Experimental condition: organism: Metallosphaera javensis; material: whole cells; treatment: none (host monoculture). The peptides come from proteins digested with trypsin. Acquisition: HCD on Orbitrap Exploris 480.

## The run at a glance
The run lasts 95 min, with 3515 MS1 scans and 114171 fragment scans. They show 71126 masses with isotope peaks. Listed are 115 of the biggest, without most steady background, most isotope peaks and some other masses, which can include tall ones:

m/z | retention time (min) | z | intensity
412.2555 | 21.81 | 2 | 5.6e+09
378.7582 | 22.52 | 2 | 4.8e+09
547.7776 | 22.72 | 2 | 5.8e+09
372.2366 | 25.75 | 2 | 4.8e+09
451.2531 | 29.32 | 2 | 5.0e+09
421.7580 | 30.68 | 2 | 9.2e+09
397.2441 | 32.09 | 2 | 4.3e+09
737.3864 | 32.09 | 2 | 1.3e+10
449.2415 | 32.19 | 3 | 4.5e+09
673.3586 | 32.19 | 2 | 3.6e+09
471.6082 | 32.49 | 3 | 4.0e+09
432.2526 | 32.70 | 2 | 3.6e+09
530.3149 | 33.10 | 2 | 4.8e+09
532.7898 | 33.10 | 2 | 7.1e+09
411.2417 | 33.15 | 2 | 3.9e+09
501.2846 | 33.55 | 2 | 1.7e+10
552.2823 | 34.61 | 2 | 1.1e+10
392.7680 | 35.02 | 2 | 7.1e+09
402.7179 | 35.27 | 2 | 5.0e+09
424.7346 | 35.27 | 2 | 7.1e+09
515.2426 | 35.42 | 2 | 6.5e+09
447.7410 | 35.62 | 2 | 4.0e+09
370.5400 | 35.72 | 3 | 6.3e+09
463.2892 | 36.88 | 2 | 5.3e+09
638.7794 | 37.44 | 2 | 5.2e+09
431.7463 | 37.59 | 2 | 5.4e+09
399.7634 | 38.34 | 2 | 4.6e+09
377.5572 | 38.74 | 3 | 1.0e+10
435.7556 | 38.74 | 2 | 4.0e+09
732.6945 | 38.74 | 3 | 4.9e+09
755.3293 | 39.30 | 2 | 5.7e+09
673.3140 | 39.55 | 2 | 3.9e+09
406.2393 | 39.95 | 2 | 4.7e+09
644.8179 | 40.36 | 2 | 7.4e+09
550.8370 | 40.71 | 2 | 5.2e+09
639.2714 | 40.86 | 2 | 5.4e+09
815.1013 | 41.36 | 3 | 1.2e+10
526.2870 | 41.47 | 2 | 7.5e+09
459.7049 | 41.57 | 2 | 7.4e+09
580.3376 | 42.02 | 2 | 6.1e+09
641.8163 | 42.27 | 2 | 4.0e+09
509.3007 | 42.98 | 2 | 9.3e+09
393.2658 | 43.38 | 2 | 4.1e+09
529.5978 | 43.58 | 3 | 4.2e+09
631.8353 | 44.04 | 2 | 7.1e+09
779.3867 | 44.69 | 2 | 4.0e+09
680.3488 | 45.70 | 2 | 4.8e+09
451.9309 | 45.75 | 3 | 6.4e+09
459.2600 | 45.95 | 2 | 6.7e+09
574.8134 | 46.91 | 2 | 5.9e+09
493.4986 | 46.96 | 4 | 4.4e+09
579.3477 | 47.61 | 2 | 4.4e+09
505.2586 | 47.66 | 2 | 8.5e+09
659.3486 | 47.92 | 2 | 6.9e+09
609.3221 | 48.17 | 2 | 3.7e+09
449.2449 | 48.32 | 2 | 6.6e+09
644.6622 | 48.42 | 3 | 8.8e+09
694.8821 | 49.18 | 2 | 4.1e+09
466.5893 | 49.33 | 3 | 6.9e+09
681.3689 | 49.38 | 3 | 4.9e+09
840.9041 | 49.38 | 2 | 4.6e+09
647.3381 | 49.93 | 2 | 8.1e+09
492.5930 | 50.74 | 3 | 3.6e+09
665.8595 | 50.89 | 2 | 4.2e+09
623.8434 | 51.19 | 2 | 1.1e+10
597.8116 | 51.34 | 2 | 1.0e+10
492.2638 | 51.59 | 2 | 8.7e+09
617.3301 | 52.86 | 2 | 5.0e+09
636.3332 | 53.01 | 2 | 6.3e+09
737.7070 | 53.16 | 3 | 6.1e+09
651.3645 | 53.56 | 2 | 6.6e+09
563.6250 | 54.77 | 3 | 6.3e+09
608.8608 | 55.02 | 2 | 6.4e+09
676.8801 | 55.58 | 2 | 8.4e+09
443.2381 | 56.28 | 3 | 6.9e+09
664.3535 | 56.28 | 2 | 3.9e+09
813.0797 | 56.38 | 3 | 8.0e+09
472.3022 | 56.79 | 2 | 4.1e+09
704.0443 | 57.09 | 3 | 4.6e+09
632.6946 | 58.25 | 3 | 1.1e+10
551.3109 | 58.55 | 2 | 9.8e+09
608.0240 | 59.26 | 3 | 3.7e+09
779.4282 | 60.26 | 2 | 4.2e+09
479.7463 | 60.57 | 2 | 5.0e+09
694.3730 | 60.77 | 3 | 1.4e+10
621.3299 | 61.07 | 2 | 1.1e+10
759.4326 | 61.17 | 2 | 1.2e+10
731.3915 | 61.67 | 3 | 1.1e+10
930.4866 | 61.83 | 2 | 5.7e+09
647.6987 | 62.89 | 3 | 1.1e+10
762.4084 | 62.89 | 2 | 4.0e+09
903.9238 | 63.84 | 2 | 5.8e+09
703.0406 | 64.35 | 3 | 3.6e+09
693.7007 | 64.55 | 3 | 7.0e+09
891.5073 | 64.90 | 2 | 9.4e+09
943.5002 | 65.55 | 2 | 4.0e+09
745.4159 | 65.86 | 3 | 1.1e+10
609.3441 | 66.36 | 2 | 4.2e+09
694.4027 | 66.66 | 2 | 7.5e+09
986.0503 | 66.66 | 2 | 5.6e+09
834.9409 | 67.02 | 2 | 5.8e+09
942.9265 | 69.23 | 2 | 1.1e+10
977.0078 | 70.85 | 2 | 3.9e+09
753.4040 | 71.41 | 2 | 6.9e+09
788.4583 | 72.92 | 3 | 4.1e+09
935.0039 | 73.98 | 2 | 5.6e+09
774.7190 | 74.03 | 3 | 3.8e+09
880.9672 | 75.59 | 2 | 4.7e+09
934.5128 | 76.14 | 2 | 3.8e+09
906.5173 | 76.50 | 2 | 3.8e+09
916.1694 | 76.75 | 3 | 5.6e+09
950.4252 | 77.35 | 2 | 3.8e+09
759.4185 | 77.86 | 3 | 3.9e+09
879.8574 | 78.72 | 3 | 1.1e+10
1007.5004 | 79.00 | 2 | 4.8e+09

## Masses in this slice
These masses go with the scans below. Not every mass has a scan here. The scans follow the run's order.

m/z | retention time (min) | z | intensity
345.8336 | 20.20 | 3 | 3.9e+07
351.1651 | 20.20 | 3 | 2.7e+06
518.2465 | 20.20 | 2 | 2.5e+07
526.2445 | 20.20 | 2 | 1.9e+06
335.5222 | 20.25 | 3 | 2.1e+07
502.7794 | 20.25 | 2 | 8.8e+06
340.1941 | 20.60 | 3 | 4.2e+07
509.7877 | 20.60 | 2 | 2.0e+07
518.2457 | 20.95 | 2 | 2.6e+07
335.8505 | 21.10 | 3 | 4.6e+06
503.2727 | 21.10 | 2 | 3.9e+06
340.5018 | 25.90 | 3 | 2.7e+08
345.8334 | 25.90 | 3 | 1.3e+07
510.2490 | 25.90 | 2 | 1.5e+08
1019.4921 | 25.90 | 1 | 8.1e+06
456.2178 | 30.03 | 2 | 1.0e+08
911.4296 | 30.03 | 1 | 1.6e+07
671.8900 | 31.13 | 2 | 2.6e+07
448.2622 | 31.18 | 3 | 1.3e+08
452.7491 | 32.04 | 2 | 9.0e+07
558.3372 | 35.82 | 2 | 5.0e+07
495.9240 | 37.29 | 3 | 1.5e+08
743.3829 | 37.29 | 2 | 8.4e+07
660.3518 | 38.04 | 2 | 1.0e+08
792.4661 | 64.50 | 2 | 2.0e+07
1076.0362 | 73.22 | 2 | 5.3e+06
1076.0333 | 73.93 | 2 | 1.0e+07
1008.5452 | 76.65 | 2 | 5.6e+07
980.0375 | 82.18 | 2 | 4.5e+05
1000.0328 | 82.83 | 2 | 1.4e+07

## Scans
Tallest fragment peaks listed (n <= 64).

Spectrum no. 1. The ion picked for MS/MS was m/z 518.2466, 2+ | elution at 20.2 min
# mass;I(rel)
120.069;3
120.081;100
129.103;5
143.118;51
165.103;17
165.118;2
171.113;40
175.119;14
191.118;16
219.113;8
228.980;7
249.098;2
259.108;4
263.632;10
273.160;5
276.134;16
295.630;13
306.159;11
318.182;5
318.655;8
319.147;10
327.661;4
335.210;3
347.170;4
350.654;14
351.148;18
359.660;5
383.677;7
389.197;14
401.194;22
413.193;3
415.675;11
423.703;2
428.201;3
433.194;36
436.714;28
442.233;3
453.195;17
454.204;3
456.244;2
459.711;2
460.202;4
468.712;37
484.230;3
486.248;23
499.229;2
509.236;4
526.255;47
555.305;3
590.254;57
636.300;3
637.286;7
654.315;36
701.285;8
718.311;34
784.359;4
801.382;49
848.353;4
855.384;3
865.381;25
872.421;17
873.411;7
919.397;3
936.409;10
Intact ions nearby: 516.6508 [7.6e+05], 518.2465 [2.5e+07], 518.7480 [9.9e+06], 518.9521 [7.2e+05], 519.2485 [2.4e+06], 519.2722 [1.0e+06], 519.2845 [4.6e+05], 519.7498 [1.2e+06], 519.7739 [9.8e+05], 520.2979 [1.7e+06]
Best candidate: VAFQHM[+15.9949]MR
Certainty: 95%
Other contenders: n/a
Matched peaks: 120.081: immonium F, 590.254: y4, 143.118: a2, 801.382: y6-CH4SO, 526.255: y4-CH4SO, 171.113: b2, 468.712: y7++, 654.315: y5-CH4SO, 433.194: y6++, 718.311: y5, 436.714: y7-CH4SO++, 865.381: y6, 486.248: precursor-CH4SO++, 401.194: y6-CH4SO++, 351.148: y5-NH3++, 872.421: y7-CH4SO, 453.195: y3, 191.118: AF-CO internal, 276.134: FQ internal, 175.119: y1, 389.197: y3-CH4SO, 295.630: y4++, 306.159: y2, 263.632: y4-CH4SO++, 701.285: y5-NH3, 219.113: AF internal, 318.182: b3, 359.660: y5++, 347.170: AFQ internal, 460.202: y7-NH3++, 327.661: y5-CH4SO++, 848.353: y6-NH3, 484.230: AFQH internal, 919.397: y7-NH3, 413.193: FQH internal

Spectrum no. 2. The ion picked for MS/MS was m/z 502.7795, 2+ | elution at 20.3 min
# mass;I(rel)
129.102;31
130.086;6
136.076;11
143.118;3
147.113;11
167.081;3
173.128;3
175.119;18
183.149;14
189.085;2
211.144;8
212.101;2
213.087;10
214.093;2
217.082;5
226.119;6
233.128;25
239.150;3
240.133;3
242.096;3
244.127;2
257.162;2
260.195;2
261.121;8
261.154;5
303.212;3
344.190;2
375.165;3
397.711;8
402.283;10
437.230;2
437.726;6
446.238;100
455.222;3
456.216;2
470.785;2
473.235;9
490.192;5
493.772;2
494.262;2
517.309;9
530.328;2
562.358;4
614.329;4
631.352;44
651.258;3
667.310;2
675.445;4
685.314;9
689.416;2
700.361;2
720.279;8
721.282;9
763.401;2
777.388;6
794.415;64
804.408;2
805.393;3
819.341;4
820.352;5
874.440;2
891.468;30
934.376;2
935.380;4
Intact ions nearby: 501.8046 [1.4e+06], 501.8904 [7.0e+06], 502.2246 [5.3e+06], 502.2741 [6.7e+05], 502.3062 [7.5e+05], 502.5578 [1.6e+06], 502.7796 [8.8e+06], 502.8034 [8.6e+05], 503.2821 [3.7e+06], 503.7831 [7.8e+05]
Best candidate: LPYNDVKR
Certainty: 99%
Other contenders: n/a
Matched peaks: 446.238: y7++, 794.415: y6, 631.352: y5, 891.468: y7, 233.128: PY-CO internal, 175.119: y1, 183.149: a2, 136.076: immonium Y, 402.283: y3, 685.314: b6-NH3, 517.309: y4, 261.121: PY internal, 211.144: b2, 397.711: y6++, 437.726: y7-NH3++, 777.388: y6-NH3, 490.192: PYND internal, 614.329: y5-NH3, 375.165: PYN internal, 303.212: y2, 494.262: precursor-NH3++, 493.772: precursor-H2O++, 874.440: y7-NH3, 437.230: y7-H2O++

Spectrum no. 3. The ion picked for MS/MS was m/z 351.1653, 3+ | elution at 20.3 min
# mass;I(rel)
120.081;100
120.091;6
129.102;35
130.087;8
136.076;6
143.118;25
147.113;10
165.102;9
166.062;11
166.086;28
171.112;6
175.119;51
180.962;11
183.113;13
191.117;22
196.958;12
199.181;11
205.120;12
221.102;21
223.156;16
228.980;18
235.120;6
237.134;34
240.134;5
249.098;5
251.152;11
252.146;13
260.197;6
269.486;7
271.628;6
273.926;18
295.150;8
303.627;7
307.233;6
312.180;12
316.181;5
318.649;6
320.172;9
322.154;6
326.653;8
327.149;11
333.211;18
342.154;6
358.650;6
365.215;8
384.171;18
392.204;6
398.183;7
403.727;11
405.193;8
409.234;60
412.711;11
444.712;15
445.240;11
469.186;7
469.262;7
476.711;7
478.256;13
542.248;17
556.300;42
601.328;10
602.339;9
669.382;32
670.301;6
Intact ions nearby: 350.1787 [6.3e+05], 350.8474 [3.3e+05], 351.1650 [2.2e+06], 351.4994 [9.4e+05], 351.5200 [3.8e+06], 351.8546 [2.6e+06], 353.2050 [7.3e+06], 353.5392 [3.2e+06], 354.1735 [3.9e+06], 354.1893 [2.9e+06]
Against scan 1, this peptide measures about 16.00 Da heavier. Recurring here: scan 1's b2 and y1. Moved by the same mass, divided by the ion's charge: scan 1's y2 to 322.154, y3 to 469.186, y4++ to 303.627, y7++ to 476.711.
Best candidate: VAFQHM[+15.9949]M[+15.9949]R
Certainty: 99%
Other contenders: n/a
Matched peaks: 120.081: immonium F, 175.119: y1, 143.118: a2, 542.248: y4-CH4SO, 444.712: y7-CH4SO++, 405.193: y3-CH4SO, 303.627: y4++, 476.711: y7++, 469.186: y3, 322.154: y2, 171.112: b2, 271.628: y4-CH4SO++

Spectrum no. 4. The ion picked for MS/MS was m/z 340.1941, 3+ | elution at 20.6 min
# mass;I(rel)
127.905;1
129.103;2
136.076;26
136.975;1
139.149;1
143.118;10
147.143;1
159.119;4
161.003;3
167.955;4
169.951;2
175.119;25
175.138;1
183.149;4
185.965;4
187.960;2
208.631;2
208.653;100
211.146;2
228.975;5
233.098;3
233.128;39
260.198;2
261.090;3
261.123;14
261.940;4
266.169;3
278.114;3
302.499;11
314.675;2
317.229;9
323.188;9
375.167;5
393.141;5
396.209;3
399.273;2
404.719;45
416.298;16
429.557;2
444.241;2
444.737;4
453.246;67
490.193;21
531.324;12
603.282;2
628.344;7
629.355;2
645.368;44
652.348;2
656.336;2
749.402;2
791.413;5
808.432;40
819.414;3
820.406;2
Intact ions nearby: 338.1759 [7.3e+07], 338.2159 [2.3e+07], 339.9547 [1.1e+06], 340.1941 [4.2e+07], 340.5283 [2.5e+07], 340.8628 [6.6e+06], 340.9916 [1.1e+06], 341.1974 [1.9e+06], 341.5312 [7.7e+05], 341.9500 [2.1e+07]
Against scan 2, the neutral mass is about 14.02 Da heavier. The peaks in common include scan 2's b2 and y1. Shifted by that mass: scan 2's y2 to 317.229, y3 to 416.298, y4 to 531.324, y5 to 645.368, y6 to 808.432.
Best candidate: LPYNDVK[+14.0157]R
Certainty: 90%
Other contenders: n/a
Matched peaks: 208.653: y3++, 453.246: y7++, 404.719: y6++, 645.368: y5, 808.432: y6, 233.128: PY-CO internal, 136.076: immonium Y, 175.119: y1, 490.193: PYND internal, 416.298: y3, 261.123: PY internal, 531.324: y4, 302.499: y7+++, 323.188: y5++, 317.229: y2, 628.344: y5-NH3, 375.167: PYN internal, 393.141: YND internal, 444.737: y7-NH3++, 183.149: a2, 159.119: y2++, 396.209: y6-NH3++, 266.169: y4++, 278.114: YN internal, 314.675: y5-NH3++, 603.282: b5, 211.146: b2, 399.273: y3-NH3, 444.241: y7-H2O++

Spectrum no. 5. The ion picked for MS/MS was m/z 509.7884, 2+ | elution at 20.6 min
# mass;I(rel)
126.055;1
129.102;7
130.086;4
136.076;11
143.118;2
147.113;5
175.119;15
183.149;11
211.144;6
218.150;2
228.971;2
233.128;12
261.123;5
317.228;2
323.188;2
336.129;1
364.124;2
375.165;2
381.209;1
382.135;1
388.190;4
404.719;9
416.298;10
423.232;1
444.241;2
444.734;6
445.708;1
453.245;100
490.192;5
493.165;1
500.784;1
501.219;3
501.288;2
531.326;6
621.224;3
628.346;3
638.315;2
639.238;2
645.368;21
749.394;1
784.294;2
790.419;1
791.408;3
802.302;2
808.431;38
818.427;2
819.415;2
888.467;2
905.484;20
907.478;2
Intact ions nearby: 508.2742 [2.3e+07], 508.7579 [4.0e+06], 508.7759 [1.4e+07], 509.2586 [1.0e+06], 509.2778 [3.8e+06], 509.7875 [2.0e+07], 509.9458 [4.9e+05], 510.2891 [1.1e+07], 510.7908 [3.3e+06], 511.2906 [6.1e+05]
The same neutral mass as scan 4, at another charge and at about the same time. The peaks in common include that scan's y2, y3, y4, y5, y5++, y6, y6++ and y7++.
Best candidate: LPYNDVK[+14.0157]R
Certainty: 90%
Other contenders: n/a
Matched peaks: 453.245: y7++, 808.431: y6, 645.368: y5, 905.484: y7, 175.119: y1, 233.128: PY-CO internal, 136.076: immonium Y, 183.149: a2, 416.298: y3, 404.719: y6++, 211.144: b2, 444.734: y7-NH3++, 531.326: y4, 261.123: PY internal, 490.192: PYND internal, 791.408: y6-NH3, 628.346: y5-NH3, 444.241: y7-H2O++, 317.228: y2, 375.165: PYN internal, 323.188: y5++, 500.784: precursor-H2O++, 790.419: y6-H2O

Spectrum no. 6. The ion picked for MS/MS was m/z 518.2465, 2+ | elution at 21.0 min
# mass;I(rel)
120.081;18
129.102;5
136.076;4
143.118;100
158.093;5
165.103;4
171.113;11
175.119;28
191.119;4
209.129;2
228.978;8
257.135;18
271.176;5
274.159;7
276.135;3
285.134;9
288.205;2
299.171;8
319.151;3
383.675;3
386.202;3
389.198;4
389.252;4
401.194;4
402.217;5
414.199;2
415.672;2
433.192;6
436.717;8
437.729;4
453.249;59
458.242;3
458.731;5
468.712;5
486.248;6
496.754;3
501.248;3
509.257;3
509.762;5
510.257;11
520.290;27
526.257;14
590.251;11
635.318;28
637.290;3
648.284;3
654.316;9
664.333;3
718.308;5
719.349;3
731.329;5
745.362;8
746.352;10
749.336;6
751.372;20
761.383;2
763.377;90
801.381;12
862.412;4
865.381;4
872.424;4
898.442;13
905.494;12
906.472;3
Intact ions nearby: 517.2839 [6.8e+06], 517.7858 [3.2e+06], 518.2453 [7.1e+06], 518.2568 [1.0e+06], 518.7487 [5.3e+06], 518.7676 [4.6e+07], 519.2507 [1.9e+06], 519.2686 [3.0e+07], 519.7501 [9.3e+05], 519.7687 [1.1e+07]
The same precursor as scan 1. Recurring here: scan 1's b2, y1, y4, y5, y6, y6++ and y7++.
Best candidate: VAFQHM[+15.9949]MR
Certainty: 60%
Other contenders: VAFQHMM[+15.9949]R [40%]
Matched peaks for the first candidate: 143.118: a2, 175.119: y1, 120.081: immonium F, 526.257: y4-CH4SO, 801.381: y6-CH4SO, 171.113: b2, 590.251: y4, 654.316: y5-CH4SO, 436.717: y7-CH4SO++, 433.192: y6++, 486.248: precursor-CH4SO++, 158.093: y1-NH3, 468.712: y7++, 718.308: y5, 401.194: y6-CH4SO++, 872.424: y7-CH4SO, 865.381: y6, 389.198: y3-CH4SO

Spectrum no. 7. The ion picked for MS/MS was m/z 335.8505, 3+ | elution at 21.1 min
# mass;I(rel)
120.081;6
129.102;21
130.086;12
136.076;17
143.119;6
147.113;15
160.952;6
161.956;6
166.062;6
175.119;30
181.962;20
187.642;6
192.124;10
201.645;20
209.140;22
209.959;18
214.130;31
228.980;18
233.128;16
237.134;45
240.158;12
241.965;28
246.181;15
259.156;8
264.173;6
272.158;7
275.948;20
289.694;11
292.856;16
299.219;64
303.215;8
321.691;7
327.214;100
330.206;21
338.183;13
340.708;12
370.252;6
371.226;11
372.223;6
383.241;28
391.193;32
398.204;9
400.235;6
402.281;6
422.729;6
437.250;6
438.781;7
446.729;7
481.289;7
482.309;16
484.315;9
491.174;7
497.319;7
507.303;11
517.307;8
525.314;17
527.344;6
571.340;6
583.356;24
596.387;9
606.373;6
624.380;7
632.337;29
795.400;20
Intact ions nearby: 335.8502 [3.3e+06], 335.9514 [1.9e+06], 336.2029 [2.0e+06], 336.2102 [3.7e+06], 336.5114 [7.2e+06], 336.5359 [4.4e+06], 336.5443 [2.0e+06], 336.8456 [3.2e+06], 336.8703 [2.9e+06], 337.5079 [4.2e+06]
Against scan 2, this peptide measures about 0.99 Da heavier. Recurring here: scan 2's y1, y2, y3 and y4. Shifted by that mass, divided by the ion's charge: that scan's y5 to 632.337, y6 to 795.400, y6++ to 398.204, y7++ to 446.729.
Best candidate: LPYN[+0.9840]DVKR
Certainty: 99%
Other contenders: n/a
Matched peaks: 175.119: y1, 632.337: y5, 201.645: y3++, 795.400: y6, 136.076: immonium Y, 398.204: y6++, 303.215: y2, 259.156: y4++, 517.307: y4, 446.729: y7++, 402.281: y3

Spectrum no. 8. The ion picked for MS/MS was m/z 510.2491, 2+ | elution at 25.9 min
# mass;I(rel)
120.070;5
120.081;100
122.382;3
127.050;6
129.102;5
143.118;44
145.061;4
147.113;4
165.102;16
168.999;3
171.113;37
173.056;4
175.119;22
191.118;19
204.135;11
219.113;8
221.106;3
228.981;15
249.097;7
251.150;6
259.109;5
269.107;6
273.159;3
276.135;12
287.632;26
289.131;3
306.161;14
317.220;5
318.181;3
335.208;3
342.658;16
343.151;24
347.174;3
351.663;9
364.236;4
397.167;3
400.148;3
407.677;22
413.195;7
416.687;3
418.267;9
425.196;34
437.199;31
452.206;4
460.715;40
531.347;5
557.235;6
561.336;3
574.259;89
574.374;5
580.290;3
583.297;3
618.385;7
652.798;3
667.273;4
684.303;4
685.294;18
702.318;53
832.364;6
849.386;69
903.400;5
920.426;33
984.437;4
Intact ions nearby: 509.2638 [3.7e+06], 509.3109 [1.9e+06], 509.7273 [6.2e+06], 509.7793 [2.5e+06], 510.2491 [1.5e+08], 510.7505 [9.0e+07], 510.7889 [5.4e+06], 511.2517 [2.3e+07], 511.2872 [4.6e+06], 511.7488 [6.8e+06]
Compared with scan 1, the neutral mass is about 15.99 Da lighter. The peaks in common include that scan's b2, b3, y1 and y2. Shifted by that mass, divided by the ion's charge: that scan's y3 to 437.199, y4 to 574.259, y4++ to 287.632, y5 to 702.318, y5++ to 351.663.
Best candidate: VAFQHMMR
Certainty: 99%
Other contenders: n/a
Matched peaks: 120.081: immonium F, 574.259: y4, 849.386: y6, 702.318: y5, 143.118: a2, 460.715: y7++, 171.113: b2, 425.196: y6++, 920.426: y7, 437.199: y3, 287.632: y4++, 343.151: y5-NH3++, 175.119: y1, 191.118: AF-CO internal, 685.294: y5-NH3, 306.161: y2, 276.135: FQ internal, 351.663: y5++, 219.113: AF internal, 413.195: FQH internal, 269.107: HM internal, 557.235: y4-NH3, 832.364: y6-NH3, 903.400: y7-NH3, 452.206: y7-NH3++, 583.297: b5, 416.687: y6-NH3++, 397.167: QHM internal, 318.181: b3, 289.131: y2-NH3, 400.148: HMM internal

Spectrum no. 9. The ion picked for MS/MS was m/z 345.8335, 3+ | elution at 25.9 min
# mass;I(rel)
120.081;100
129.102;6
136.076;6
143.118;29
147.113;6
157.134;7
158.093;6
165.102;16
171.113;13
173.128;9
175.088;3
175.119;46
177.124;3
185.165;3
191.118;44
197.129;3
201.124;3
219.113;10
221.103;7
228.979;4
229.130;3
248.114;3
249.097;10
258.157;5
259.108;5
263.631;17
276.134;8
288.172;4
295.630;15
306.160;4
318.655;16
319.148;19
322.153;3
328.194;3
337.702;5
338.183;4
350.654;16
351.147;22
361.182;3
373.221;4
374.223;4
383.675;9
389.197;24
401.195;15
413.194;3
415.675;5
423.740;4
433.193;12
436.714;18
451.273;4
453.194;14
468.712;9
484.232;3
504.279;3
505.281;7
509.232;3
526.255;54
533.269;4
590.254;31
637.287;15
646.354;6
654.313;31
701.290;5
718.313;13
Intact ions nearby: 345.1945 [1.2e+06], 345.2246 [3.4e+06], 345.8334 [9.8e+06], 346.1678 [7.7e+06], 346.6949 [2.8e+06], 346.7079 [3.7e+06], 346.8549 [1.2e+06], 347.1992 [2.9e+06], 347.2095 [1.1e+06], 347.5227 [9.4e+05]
Same neutral mass as scan 1, in a different charge state, but 6 min later. The peaks in common include that scan's y1, y2, y3, y4, y4++, y5, y6++ and y7++.
Best candidate: VAFQHM[+15.9949]MR
Certainty: 75%
Other contenders: VAFQHMM[+15.9949]R [25%]
Matched peaks for the first candidate: 120.081: immonium F, 526.255: y4-CH4SO, 175.119: y1, 191.118: AF-CO internal, 590.254: y4, 654.313: y5-CH4SO, 143.118: a2, 389.197: y3-CH4SO, 351.147: y5-NH3++, 436.714: y7-CH4SO++, 263.631: y4-CH4SO++, 295.630: y4++, 401.195: y6-CH4SO++, 453.194: y3, 718.313: y5, 171.113: b2, 433.193: y6++, 219.113: AF internal, 468.712: y7++, 276.134: FQ internal, 158.093: y1-NH3, 701.290: y5-NH3, 306.160: y2, 413.194: FQH internal, 484.232: AFQH internal

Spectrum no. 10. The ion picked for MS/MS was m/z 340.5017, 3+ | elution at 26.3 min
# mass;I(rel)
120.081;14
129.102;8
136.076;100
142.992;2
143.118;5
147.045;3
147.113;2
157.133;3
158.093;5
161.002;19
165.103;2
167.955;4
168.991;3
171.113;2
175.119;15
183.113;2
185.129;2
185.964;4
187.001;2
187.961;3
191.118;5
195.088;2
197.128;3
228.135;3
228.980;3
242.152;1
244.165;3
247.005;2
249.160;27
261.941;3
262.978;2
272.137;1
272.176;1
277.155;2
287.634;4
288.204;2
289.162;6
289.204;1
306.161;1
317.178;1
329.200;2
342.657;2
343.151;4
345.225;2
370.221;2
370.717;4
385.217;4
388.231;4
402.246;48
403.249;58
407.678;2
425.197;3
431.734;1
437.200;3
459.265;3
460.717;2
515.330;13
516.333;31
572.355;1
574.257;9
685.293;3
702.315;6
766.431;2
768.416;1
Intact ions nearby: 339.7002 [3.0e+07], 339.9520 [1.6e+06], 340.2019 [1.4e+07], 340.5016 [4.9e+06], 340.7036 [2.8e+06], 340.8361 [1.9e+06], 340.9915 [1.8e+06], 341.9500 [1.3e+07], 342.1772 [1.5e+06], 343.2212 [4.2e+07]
The same neutral mass as scan 8, at another charge and at about the same time. The peaks in common include scan 8's y1, y2, y3, y4, y4++, y5, y6++ and y7++.
Best candidate: VAFQHMMR
Certainty: 99%
Other contenders: n/a
Matched peaks: 175.119: y1, 120.081: immonium F, 574.257: y4, 702.315: y5, 143.118: a2, 158.093: y1-NH3, 343.151: y5-NH3++, 287.634: y4++, 437.200: y3, 425.197: y6++, 685.293: y5-NH3, 171.113: b2, 460.717: y7++, 306.161: y2
Another precursor seems to contribute: QLIVHGHIAVGGR, charge 4, m/z 339.95; its peaks: 242.152: b2, 289.162: y3, 388.231: y4, 459.265: y5, 572.355: y6, 766.431: y8

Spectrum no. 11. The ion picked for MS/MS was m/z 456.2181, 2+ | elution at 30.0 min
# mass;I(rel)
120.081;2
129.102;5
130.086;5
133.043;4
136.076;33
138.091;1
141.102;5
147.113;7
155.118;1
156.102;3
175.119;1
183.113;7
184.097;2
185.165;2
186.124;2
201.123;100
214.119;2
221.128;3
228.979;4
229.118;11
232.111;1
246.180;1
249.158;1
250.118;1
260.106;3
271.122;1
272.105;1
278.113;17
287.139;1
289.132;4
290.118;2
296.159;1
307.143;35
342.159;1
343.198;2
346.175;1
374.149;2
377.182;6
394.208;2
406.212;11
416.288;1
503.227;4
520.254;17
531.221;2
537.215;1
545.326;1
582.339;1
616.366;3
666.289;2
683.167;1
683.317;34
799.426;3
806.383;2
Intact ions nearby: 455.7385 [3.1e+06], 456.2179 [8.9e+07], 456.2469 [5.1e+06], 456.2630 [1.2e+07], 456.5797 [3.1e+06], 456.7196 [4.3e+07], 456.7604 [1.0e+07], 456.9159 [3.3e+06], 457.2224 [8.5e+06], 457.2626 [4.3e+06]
Best candidate: DLYNVC[+57.0215]K
Certainty: 98%
Other contenders: n/a
Matched peaks: 201.123: a2, 307.143: y2, 683.317: y5, 136.076: immonium Y, 520.254: y4, 278.113: YN internal, 406.212: y3, 229.118: b2, 147.113: y1, 377.182: YNV internal, 130.086: y1-NH3, 129.102: y1-H2O, 503.227: y4-NH3, 289.132: y2-H2O, 133.043: immonium C(cam), 260.106: VC[+57.0215] internal, 214.119: NV internal, 186.124: NV-CO internal, 290.118: y2-NH3, 374.149: NVC[+57.0215] internal, 666.289: y5-NH3, 537.215: YNVC[+57.0215] internal, 232.111: VC[+57.0215]-CO internal, 250.118: YN-CO internal, 342.159: y5++

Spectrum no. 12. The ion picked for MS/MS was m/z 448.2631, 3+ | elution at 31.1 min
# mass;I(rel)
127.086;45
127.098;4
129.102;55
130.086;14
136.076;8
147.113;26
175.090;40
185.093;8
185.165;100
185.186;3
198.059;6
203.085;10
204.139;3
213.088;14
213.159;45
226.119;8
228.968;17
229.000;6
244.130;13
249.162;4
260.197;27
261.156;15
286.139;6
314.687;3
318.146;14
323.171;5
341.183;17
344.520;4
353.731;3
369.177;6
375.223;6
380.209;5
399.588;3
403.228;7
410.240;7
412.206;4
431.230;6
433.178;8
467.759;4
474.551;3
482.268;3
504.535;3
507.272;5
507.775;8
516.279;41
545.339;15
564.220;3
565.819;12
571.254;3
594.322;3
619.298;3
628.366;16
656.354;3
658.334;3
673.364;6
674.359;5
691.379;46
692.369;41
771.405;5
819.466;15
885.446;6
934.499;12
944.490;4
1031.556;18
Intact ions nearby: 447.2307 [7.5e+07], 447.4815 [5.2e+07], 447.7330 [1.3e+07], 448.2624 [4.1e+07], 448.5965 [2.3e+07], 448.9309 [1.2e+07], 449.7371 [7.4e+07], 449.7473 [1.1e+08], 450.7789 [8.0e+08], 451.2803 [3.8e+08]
Best candidate: VIVPDKPGYLNK
Certainty: 99%
Other contenders: n/a
Matched peaks: 185.165: a2, 129.102: y1-H2O, 691.379: y6, 213.159: b2, 516.279: y9++, 147.113: y1, 1031.556: y9, 341.183: PDK internal, 261.156: y2, 819.466: y7, 213.088: PD internal, 130.086: y1-NH3, 318.146: PGY internal, 244.130: y2-NH3, 934.499: y8, 565.819: y10++, 136.076: immonium Y, 185.093: PD-CO internal, 410.240: y7++, 431.230: PGYL internal, 507.272: y9-H2O++, 674.359: y6-NH3, 467.759: y8++, 344.520: y9+++, 594.322: y5

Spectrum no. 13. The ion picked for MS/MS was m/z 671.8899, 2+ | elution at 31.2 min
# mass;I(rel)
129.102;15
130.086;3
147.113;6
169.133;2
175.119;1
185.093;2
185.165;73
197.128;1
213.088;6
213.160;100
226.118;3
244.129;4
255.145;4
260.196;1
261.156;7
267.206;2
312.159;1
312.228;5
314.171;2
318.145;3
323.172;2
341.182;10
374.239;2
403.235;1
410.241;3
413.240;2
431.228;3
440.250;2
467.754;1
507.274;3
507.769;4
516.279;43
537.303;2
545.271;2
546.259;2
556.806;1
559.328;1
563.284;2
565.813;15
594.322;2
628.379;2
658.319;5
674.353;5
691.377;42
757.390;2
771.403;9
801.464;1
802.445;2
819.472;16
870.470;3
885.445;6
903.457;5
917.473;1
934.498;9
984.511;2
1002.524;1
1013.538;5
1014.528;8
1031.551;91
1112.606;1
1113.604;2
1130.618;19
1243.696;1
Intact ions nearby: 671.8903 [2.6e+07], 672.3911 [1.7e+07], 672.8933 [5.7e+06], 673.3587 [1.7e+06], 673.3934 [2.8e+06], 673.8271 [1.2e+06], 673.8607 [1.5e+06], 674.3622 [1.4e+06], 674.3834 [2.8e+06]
The same neutral mass as scan 12, in a different charge state and at about the same time. The peaks in common include scan 12's y6, y7, y7++, y8, y8++, y9, y9++ and y10++.
Best candidate: VIVPDKPGYLNK
Certainty: 99%
Other contenders: n/a
Matched peaks: 213.160: b2, 1031.551: y9, 185.165: a2, 516.279: y9++, 691.377: y6, 1130.618: y10, 819.472: y7, 129.102: y1-H2O, 565.813: y10++, 341.182: PDK internal, 934.498: y8, 1014.528: y9-NH3, 261.156: y2, 147.113: y1, 213.088: PD internal, 658.319: PDKPGY internal, 312.228: b3, 674.353: y6-NH3, 1013.538: y9-H2O, 244.129: y2-NH3, 507.769: y9-NH3++, 507.274: y9-H2O++, 410.241: y7++, 130.086: y1-NH3, 318.145: PGY internal, 431.228: PGYL internal, 545.271: PGYLN internal, 374.239: y3, 594.322: y5, 802.445: y7-NH3, 185.093: PD-CO internal, 537.303: y4, 169.133: VP-CO internal, 440.250: VPDK internal, 197.128: VP internal, 467.754: y8++, 917.473: y8-NH3, 1243.696: y11, 1112.606: y10-H2O, 556.806: y10-H2O++

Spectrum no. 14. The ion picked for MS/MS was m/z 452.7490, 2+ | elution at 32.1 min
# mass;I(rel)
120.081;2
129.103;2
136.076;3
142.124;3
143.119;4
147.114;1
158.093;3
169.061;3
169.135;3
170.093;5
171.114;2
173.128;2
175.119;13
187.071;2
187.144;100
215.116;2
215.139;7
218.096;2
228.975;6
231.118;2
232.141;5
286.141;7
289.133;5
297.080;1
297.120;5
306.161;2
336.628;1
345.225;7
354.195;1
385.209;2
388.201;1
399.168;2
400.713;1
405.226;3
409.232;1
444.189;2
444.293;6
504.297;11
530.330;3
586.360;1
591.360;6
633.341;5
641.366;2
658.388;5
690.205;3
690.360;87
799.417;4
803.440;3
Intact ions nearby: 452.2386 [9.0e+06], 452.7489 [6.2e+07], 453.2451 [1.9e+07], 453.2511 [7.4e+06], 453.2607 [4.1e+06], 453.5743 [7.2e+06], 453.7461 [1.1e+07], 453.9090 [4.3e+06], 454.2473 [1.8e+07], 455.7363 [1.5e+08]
Best candidate: TIGEVVMR
Certainty: 99%
Other contenders: n/a
Matched peaks: 187.144: a2, 690.360: y6, 175.119: y1, 504.297: y4, 215.139: b2, 286.141: GEV internal, 289.133: y2-NH3, 633.341: y5, 143.119: IG-CO internal, 803.440: y7, 158.093: y1-NH3, 405.226: y3, 169.061: GE-H2O internal, 385.209: GEVV internal, 187.071: GE internal, 306.161: y2, 171.114: IG internal, 231.118: VM internal, 388.201: y3-NH3

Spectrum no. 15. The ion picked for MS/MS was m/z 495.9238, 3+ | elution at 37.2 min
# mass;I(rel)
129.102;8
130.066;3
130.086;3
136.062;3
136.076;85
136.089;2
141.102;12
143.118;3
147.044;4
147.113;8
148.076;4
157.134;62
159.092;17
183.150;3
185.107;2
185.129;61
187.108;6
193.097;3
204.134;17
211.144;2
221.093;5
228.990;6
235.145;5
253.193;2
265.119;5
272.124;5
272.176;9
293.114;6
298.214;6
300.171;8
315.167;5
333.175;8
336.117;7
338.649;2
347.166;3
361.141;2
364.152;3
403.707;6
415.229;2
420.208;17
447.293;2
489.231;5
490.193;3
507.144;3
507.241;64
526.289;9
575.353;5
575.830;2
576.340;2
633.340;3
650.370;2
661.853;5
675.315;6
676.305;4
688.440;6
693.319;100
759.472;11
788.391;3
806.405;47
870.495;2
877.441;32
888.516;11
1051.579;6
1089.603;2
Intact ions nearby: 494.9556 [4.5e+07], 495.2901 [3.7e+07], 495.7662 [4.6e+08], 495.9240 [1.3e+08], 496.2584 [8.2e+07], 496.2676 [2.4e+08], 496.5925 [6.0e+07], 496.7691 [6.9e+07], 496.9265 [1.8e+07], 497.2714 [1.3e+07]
Best candidate: YGDVYEALQK[+14.0157]ASK
Certainty: 70%
Other contenders: n/a
Matched peaks: 136.076: immonium Y, 759.472: y7, 888.516: y8, 526.289: y9++, 147.113: y1, 129.102: y1-H2O, 336.117: b3, 1051.579: y9, 688.440: y6, 221.093: b2, 661.853: y12++, 272.124: GDV internal, 575.353: y5, 193.097: a2, 633.340: y11++, 364.152: YEA internal, 130.086: y1-NH3, 447.293: y4, 575.830: y10++

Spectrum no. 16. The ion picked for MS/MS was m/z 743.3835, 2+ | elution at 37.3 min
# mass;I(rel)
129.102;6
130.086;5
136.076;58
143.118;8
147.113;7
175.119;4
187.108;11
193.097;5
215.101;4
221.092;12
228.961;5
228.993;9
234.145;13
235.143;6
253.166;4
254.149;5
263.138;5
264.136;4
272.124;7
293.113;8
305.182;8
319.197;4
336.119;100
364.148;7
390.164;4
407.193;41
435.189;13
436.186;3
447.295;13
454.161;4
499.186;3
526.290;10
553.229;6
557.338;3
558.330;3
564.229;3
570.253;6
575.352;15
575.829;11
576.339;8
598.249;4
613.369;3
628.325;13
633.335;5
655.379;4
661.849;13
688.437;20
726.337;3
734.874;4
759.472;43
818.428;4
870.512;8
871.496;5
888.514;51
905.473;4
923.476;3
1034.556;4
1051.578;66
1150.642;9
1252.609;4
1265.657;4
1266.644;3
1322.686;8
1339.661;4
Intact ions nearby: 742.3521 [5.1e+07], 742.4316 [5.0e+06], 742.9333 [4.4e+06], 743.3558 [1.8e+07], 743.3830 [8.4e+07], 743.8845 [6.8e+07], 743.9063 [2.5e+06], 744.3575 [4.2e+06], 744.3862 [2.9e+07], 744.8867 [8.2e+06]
Best candidate: YGDVYEALQK[+14.0157]ASK
Certainty: 90%
Other contenders: n/a
Matched peaks: 336.119: b3, 1051.578: y9, 136.076: immonium Y, 888.514: y8, 759.472: y7, 407.193: a4, 688.437: y6, 575.352: y5, 447.295: y4, 234.145: y2, 435.189: b4, 661.849: y12++, 221.092: b2, 575.829: y10++, 187.108: DV-CO internal, 526.290: y9++, 1150.642: y10, 305.182: y3, 293.113: YE internal, 870.512: y8-H2O, 1322.686: y12, 147.113: y1, 272.124: GDV internal, 364.148: YEA internal, 129.102: y1-H2O, 235.143: VY-CO internal, 570.253: a5, 871.496: y8-NH3, 130.086: y1-NH3, 263.138: VY internal, 633.335: y11++, 193.097: a2, 1252.609: b11, 598.249: b5, 1339.661: b12, 734.874: precursor-NH3++, 1265.657: y11, 215.101: DV internal, 1034.556: y9-NH3, 558.330: y5-NH3, 557.338: y5-H2O

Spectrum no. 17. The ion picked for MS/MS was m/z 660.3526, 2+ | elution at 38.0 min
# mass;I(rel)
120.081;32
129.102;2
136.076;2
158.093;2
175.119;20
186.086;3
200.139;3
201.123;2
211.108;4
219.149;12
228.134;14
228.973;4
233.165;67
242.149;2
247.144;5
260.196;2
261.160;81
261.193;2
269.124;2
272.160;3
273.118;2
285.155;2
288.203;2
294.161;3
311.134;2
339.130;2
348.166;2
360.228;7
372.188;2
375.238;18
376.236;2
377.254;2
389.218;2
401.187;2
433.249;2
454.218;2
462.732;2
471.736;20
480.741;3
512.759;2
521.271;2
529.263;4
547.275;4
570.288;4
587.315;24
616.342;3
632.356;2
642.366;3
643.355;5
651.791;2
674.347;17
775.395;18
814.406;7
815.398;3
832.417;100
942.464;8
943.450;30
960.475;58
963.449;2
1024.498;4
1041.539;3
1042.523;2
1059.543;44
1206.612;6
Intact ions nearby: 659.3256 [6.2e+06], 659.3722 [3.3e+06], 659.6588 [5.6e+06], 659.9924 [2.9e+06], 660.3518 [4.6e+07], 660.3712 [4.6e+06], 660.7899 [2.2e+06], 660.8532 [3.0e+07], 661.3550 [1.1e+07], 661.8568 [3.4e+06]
Best candidate: IFVQGTSPDSIR
Certainty: 99%
Other contenders: n/a
Matched peaks: 832.417: y8, 261.160: b2, 233.165: a2, 960.475: y9, 1059.543: y10, 120.081: immonium F, 943.450: y9-NH3, 587.315: y5, 175.119: y1, 471.736: y9-H2O++, 775.395: y7, 375.238: y3, 674.347: y6, 228.134: VQ internal, 219.149: FV-CO internal, 942.464: y9-H2O, 360.228: b3, 814.406: y8-H2O, 1206.612: y11, 247.144: FV internal, 570.288: y5-NH3, 200.139: VQ-CO internal, 186.086: QG internal, 815.398: y8-NH3, 480.741: y9++, 1041.539: y10-H2O, 1042.523: y10-NH3, 201.123: SI internal, 288.203: y2, 285.155: VQG internal, 158.093: y1-NH3, 521.271: y10-H2O++

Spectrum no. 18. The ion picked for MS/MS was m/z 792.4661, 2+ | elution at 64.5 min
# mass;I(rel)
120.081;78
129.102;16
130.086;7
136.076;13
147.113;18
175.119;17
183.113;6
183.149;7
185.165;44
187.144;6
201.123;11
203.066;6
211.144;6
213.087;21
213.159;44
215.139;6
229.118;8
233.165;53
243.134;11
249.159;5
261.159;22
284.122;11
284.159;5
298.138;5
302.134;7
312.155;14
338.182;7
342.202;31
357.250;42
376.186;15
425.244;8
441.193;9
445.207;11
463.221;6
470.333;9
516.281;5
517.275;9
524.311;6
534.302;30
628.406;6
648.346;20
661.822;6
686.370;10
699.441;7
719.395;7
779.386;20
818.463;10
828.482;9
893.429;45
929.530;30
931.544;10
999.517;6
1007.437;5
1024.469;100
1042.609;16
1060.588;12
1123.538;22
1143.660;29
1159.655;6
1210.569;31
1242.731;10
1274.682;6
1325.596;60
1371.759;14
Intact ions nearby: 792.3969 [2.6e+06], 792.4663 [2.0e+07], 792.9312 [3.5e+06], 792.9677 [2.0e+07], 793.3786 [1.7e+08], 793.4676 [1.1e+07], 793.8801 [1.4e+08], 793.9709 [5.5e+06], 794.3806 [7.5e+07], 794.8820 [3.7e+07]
Best candidate: no peptide assigned

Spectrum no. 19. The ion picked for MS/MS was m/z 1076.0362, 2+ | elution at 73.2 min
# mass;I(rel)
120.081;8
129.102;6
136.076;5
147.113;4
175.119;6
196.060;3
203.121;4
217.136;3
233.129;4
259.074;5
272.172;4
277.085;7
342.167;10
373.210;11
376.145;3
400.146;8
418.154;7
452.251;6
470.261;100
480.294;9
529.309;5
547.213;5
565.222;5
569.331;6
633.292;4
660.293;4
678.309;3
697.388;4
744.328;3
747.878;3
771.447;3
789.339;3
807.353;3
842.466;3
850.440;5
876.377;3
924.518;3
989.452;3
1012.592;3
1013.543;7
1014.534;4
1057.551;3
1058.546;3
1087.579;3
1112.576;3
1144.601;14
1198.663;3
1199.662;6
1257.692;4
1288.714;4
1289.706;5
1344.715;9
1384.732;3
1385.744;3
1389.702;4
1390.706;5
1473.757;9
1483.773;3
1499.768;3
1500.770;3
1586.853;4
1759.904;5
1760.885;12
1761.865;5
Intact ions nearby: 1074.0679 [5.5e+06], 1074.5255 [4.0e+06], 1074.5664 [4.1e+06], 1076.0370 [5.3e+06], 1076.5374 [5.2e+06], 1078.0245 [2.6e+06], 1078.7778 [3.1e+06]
Best candidate: SGSADFLESLGYNIQVPPEK
Certainty: 99%
Other contenders: n/a
Matched peaks: 470.261: y4, 1144.601: y10, 373.210: y3, 1344.715: y12, 1473.757: y13, 120.081: immonium F, 400.146: b5-H2O, 418.154: b5, 129.102: y1-H2O, 569.331: y5, 452.251: y4-H2O, 136.076: immonium Y, 547.213: b6-H2O, 565.222: b6, 147.113: y1, 660.293: b7-H2O, 1586.853: y14, 1257.692: y11, 697.388: y6, 924.518: y8, 1087.579: y9, 678.309: b7, 807.353: b8, 876.377: b9-H2O, 989.452: b10-H2O, 789.339: b8-H2O

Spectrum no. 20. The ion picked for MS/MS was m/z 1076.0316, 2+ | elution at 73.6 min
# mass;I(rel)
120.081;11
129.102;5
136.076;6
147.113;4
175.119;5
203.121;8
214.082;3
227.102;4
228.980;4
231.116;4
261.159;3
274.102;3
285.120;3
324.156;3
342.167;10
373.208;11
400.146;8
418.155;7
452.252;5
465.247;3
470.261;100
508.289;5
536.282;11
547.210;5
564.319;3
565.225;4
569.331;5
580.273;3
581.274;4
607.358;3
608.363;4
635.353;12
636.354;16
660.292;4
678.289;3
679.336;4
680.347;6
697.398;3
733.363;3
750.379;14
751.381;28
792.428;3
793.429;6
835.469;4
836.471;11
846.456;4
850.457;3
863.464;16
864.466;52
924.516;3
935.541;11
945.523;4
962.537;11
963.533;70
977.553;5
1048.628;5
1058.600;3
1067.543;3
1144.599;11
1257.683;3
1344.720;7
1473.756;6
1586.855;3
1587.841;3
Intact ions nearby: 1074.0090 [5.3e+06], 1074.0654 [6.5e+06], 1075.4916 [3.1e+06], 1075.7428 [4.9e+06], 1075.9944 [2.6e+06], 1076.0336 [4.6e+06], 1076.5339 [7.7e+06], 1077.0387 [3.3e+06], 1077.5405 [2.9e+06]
The same precursor as scan 19 and at about the same time. Recurring here: that scan's y4, y5, y8, y10, y11, y12, y13 and y14.
Best candidate: SGSADFLESLGYNIQVPPEK
Certainty: 99%
Other contenders: n/a
Matched peaks: 470.261: y4, 1144.599: y10, 120.081: immonium F, 373.208: y3, 400.146: b5-H2O, 418.155: b5, 1344.720: y12, 136.076: immonium Y, 1473.756: y13, 569.331: y5, 452.252: y4-H2O, 547.210: b6-H2O, 129.102: y1-H2O, 147.113: y1, 565.225: b6, 1257.683: y11, 214.082: b3-H2O, 924.516: y8, 324.156: PPE internal, 285.120: b4-H2O, 1586.855: y14, 274.102: SAD internal

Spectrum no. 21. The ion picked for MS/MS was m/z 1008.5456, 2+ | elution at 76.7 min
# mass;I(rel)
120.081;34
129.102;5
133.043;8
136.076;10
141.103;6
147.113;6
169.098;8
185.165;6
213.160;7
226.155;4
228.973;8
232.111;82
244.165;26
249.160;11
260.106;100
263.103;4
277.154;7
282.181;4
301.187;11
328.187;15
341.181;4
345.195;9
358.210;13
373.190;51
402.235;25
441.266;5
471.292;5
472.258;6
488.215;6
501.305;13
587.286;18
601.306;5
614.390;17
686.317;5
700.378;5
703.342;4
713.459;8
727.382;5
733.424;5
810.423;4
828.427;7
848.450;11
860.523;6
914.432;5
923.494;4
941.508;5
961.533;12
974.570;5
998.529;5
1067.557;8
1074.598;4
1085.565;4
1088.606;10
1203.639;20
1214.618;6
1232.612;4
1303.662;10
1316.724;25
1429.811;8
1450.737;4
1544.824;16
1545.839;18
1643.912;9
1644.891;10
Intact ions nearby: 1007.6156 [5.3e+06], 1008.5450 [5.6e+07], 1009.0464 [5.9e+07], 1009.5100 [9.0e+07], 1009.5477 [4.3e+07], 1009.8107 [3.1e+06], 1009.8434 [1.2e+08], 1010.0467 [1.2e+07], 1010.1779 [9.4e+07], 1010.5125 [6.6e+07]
Best candidate: C[+57.0215]VIVDIIDNNFVLVTGPK
Certainty: 99%
Other contenders: n/a
Matched peaks: 260.106: b2, 232.111: a2, 373.190: b3, 120.081: immonium F, 244.165: y2, 1316.724: y12, 402.235: y4, 1203.639: y11, 587.286: b5, 1545.839: y14 M+1, 614.390: y6, 1544.824: y14, 328.187: IVD internal, 501.305: y5, 301.187: y3, 1088.606: y10, 1643.912: y15, 345.195: a3, 1429.811: y13, 713.459: y7, 133.043: a1, 213.160: VI internal, 472.258: b4, 860.523: y8, 185.165: VI-CO internal, 147.113: y1, 129.102: y1-H2O, 974.570: y9, 700.378: b6, 226.155: y2-H2O
Another precursor seems to contribute: IYLAEHTIGSFAFDESGNLLDYVLNPK, charge 3, m/z 1009.51; its peaks: 277.154: b2, 358.210: y3, 471.292: y4, 727.382: b6, 733.424: y6, 828.427: b7, 848.450: y7, 941.508: b8, 961.533: y8, 998.529: b9, 1085.565: b10, 1303.662: b12, 1450.737: b13

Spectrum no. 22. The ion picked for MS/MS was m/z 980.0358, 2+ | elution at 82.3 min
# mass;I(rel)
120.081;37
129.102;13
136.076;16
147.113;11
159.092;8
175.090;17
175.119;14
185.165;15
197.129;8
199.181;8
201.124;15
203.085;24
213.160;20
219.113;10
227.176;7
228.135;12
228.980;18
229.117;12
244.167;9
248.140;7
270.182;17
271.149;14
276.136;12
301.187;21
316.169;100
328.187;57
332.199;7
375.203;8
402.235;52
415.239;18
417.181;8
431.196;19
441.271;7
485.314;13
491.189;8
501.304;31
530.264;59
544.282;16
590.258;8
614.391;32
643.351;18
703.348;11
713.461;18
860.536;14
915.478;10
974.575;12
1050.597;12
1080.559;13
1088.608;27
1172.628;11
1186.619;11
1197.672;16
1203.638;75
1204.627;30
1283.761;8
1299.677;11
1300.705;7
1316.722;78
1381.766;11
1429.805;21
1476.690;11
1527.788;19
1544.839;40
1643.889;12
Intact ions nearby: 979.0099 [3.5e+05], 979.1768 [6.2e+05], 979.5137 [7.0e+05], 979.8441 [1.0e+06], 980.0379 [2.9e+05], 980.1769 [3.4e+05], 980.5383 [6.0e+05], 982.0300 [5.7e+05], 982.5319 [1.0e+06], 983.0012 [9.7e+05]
Compared with scan 21, this peptide measures about 57.02 Da lighter. Shared peaks include scan 21's y8, y9, y10, y11, y12, y13, y14 and y15. Shifted by that mass: scan 21's b2 to 203.085, b3 to 316.169, b4 to 415.239, b5 to 530.264, b6 to 643.351.
Best candidate: CVIVDIIDNNFVLVTGPK
Certainty: 99%
Other contenders: n/a
Matched peaks: 316.169: b3, 1316.722: y12, 1203.638: y11, 530.264: b5, 328.187: IVD internal, 402.235: y4, 1544.839: y14, 120.081: immonium F, 614.391: y6, 501.304: y5, 1088.608: y10, 203.085: b2, 1429.805: y13, 301.187: y3, 213.160: VI internal, 1527.788: y14-NH3, 713.461: y7, 643.351: b6, 415.239: b4, 175.090: a2, 185.165: VI-CO internal, 201.124: VT internal, 860.536: y8, 129.102: y1-H2O, 974.575: y9, 1643.889: y15, 229.117: DI internal, 1299.677: y12-NH3, 147.113: y1, 1186.619: y11-NH3, 244.167: y2, 199.181: II-CO internal, 491.189: DNNF internal, 441.271: IVDI internal, 227.176: II internal

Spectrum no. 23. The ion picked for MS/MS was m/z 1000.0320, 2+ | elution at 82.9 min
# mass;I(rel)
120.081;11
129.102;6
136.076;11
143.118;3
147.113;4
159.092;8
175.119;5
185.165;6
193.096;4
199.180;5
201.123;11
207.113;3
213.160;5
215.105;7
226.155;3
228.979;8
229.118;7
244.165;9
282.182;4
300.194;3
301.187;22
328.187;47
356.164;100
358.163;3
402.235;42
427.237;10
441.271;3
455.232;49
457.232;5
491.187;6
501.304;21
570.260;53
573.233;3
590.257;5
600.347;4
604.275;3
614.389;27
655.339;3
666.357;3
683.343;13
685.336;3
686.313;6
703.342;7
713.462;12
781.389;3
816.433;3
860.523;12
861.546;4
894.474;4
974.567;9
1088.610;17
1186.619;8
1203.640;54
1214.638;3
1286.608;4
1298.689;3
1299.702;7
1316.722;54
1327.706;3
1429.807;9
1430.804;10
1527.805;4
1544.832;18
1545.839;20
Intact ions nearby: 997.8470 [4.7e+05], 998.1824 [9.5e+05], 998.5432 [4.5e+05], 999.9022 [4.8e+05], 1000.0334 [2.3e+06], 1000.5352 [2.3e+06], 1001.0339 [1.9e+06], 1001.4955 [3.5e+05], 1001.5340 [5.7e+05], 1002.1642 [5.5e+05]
Relative to scan 21, this peptide measures about 17.03 Da lighter. Recurring here: that scan's y7, y8, y9, y10, y11, y12, y13 and y14. Moved by the same mass: scan 21's b3 to 356.164, b4 to 455.232, b5 to 570.260, b6 to 683.343.
Best candidate: C[+39.9949]VIVDIIDNNFVLVTGPK
Certainty: 70%
Other contenders: n/a
Matched peaks: 356.164: b3, 1316.722: y12, 1203.640: y11, 570.260: b5, 455.232: b4, 328.187: IVD internal, 402.235: y4, 614.389: y6, 301.187: y3, 501.304: y5, 1545.839: y14 M+1, 1544.832: y14, 1088.610: y10, 683.343: b6, 713.462: y7, 860.523: y8, 201.123: VT internal, 120.081: immonium F, 427.237: a4, 1430.804: y13 M+1, 244.165: y2, 1429.807: y13, 974.567: y9, 1186.619: y11-NH3, 1299.702: y12-NH3, 229.118: DI internal, 491.187: DNNF internal, 129.102: y1-H2O, 185.165: VI-CO internal, 457.232: DIID internal, 213.160: VI internal, 1286.608: b11, 147.113: y1, 1527.805: y14-NH3, 441.271: IVDI internal, 226.155: y2-H2O

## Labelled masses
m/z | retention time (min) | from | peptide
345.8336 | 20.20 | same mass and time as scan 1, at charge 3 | VAFQHM[+15.9949]MR
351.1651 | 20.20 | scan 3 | VAFQHM[+15.9949]M[+15.9949]R
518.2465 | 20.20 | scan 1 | VAFQHM[+15.9949]MR
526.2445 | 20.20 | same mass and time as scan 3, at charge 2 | VAFQHM[+15.9949]M[+15.9949]R
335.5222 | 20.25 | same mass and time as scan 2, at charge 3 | LPYNDVKR
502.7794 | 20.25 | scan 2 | LPYNDVKR
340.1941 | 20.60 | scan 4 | LPYNDVK[+14.0157]R
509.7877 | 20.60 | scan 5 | LPYNDVK[+14.0157]R
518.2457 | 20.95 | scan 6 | VAFQHM[+15.9949]MR (site uncertain)
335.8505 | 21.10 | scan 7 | LPYN[+0.9840]DVKR
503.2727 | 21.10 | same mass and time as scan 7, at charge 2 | LPYN[+0.9840]DVKR
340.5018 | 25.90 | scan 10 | VAFQHMMR
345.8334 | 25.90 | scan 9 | VAFQHM[+15.9949]MR (site uncertain)
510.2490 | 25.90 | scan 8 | VAFQHMMR
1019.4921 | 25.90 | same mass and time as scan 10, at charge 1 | VAFQHMMR
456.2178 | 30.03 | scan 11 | DLYNVC[+57.0215]K
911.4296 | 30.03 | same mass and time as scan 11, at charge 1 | DLYNVC[+57.0215]K
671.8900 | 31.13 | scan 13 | VIVPDKPGYLNK
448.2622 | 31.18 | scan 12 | VIVPDKPGYLNK
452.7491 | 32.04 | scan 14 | TIGEVVMR
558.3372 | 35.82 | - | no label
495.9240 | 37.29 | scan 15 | YGDVYEALQK[+14.0157]ASK (uncertain)
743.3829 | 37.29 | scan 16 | YGDVYEALQK[+14.0157]ASK
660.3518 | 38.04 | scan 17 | IFVQGTSPDSIR
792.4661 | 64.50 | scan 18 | no label
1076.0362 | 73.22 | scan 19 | SGSADFLESLGYNIQVPPEK
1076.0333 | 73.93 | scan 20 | SGSADFLESLGYNIQVPPEK
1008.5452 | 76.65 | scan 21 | C[+57.0215]VIVDIIDNNFVLVTGPK
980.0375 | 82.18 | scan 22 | CVIVDIIDNNFVLVTGPK
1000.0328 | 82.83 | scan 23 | C[+39.9949]VIVDIIDNNFVLVTGPK (uncertain)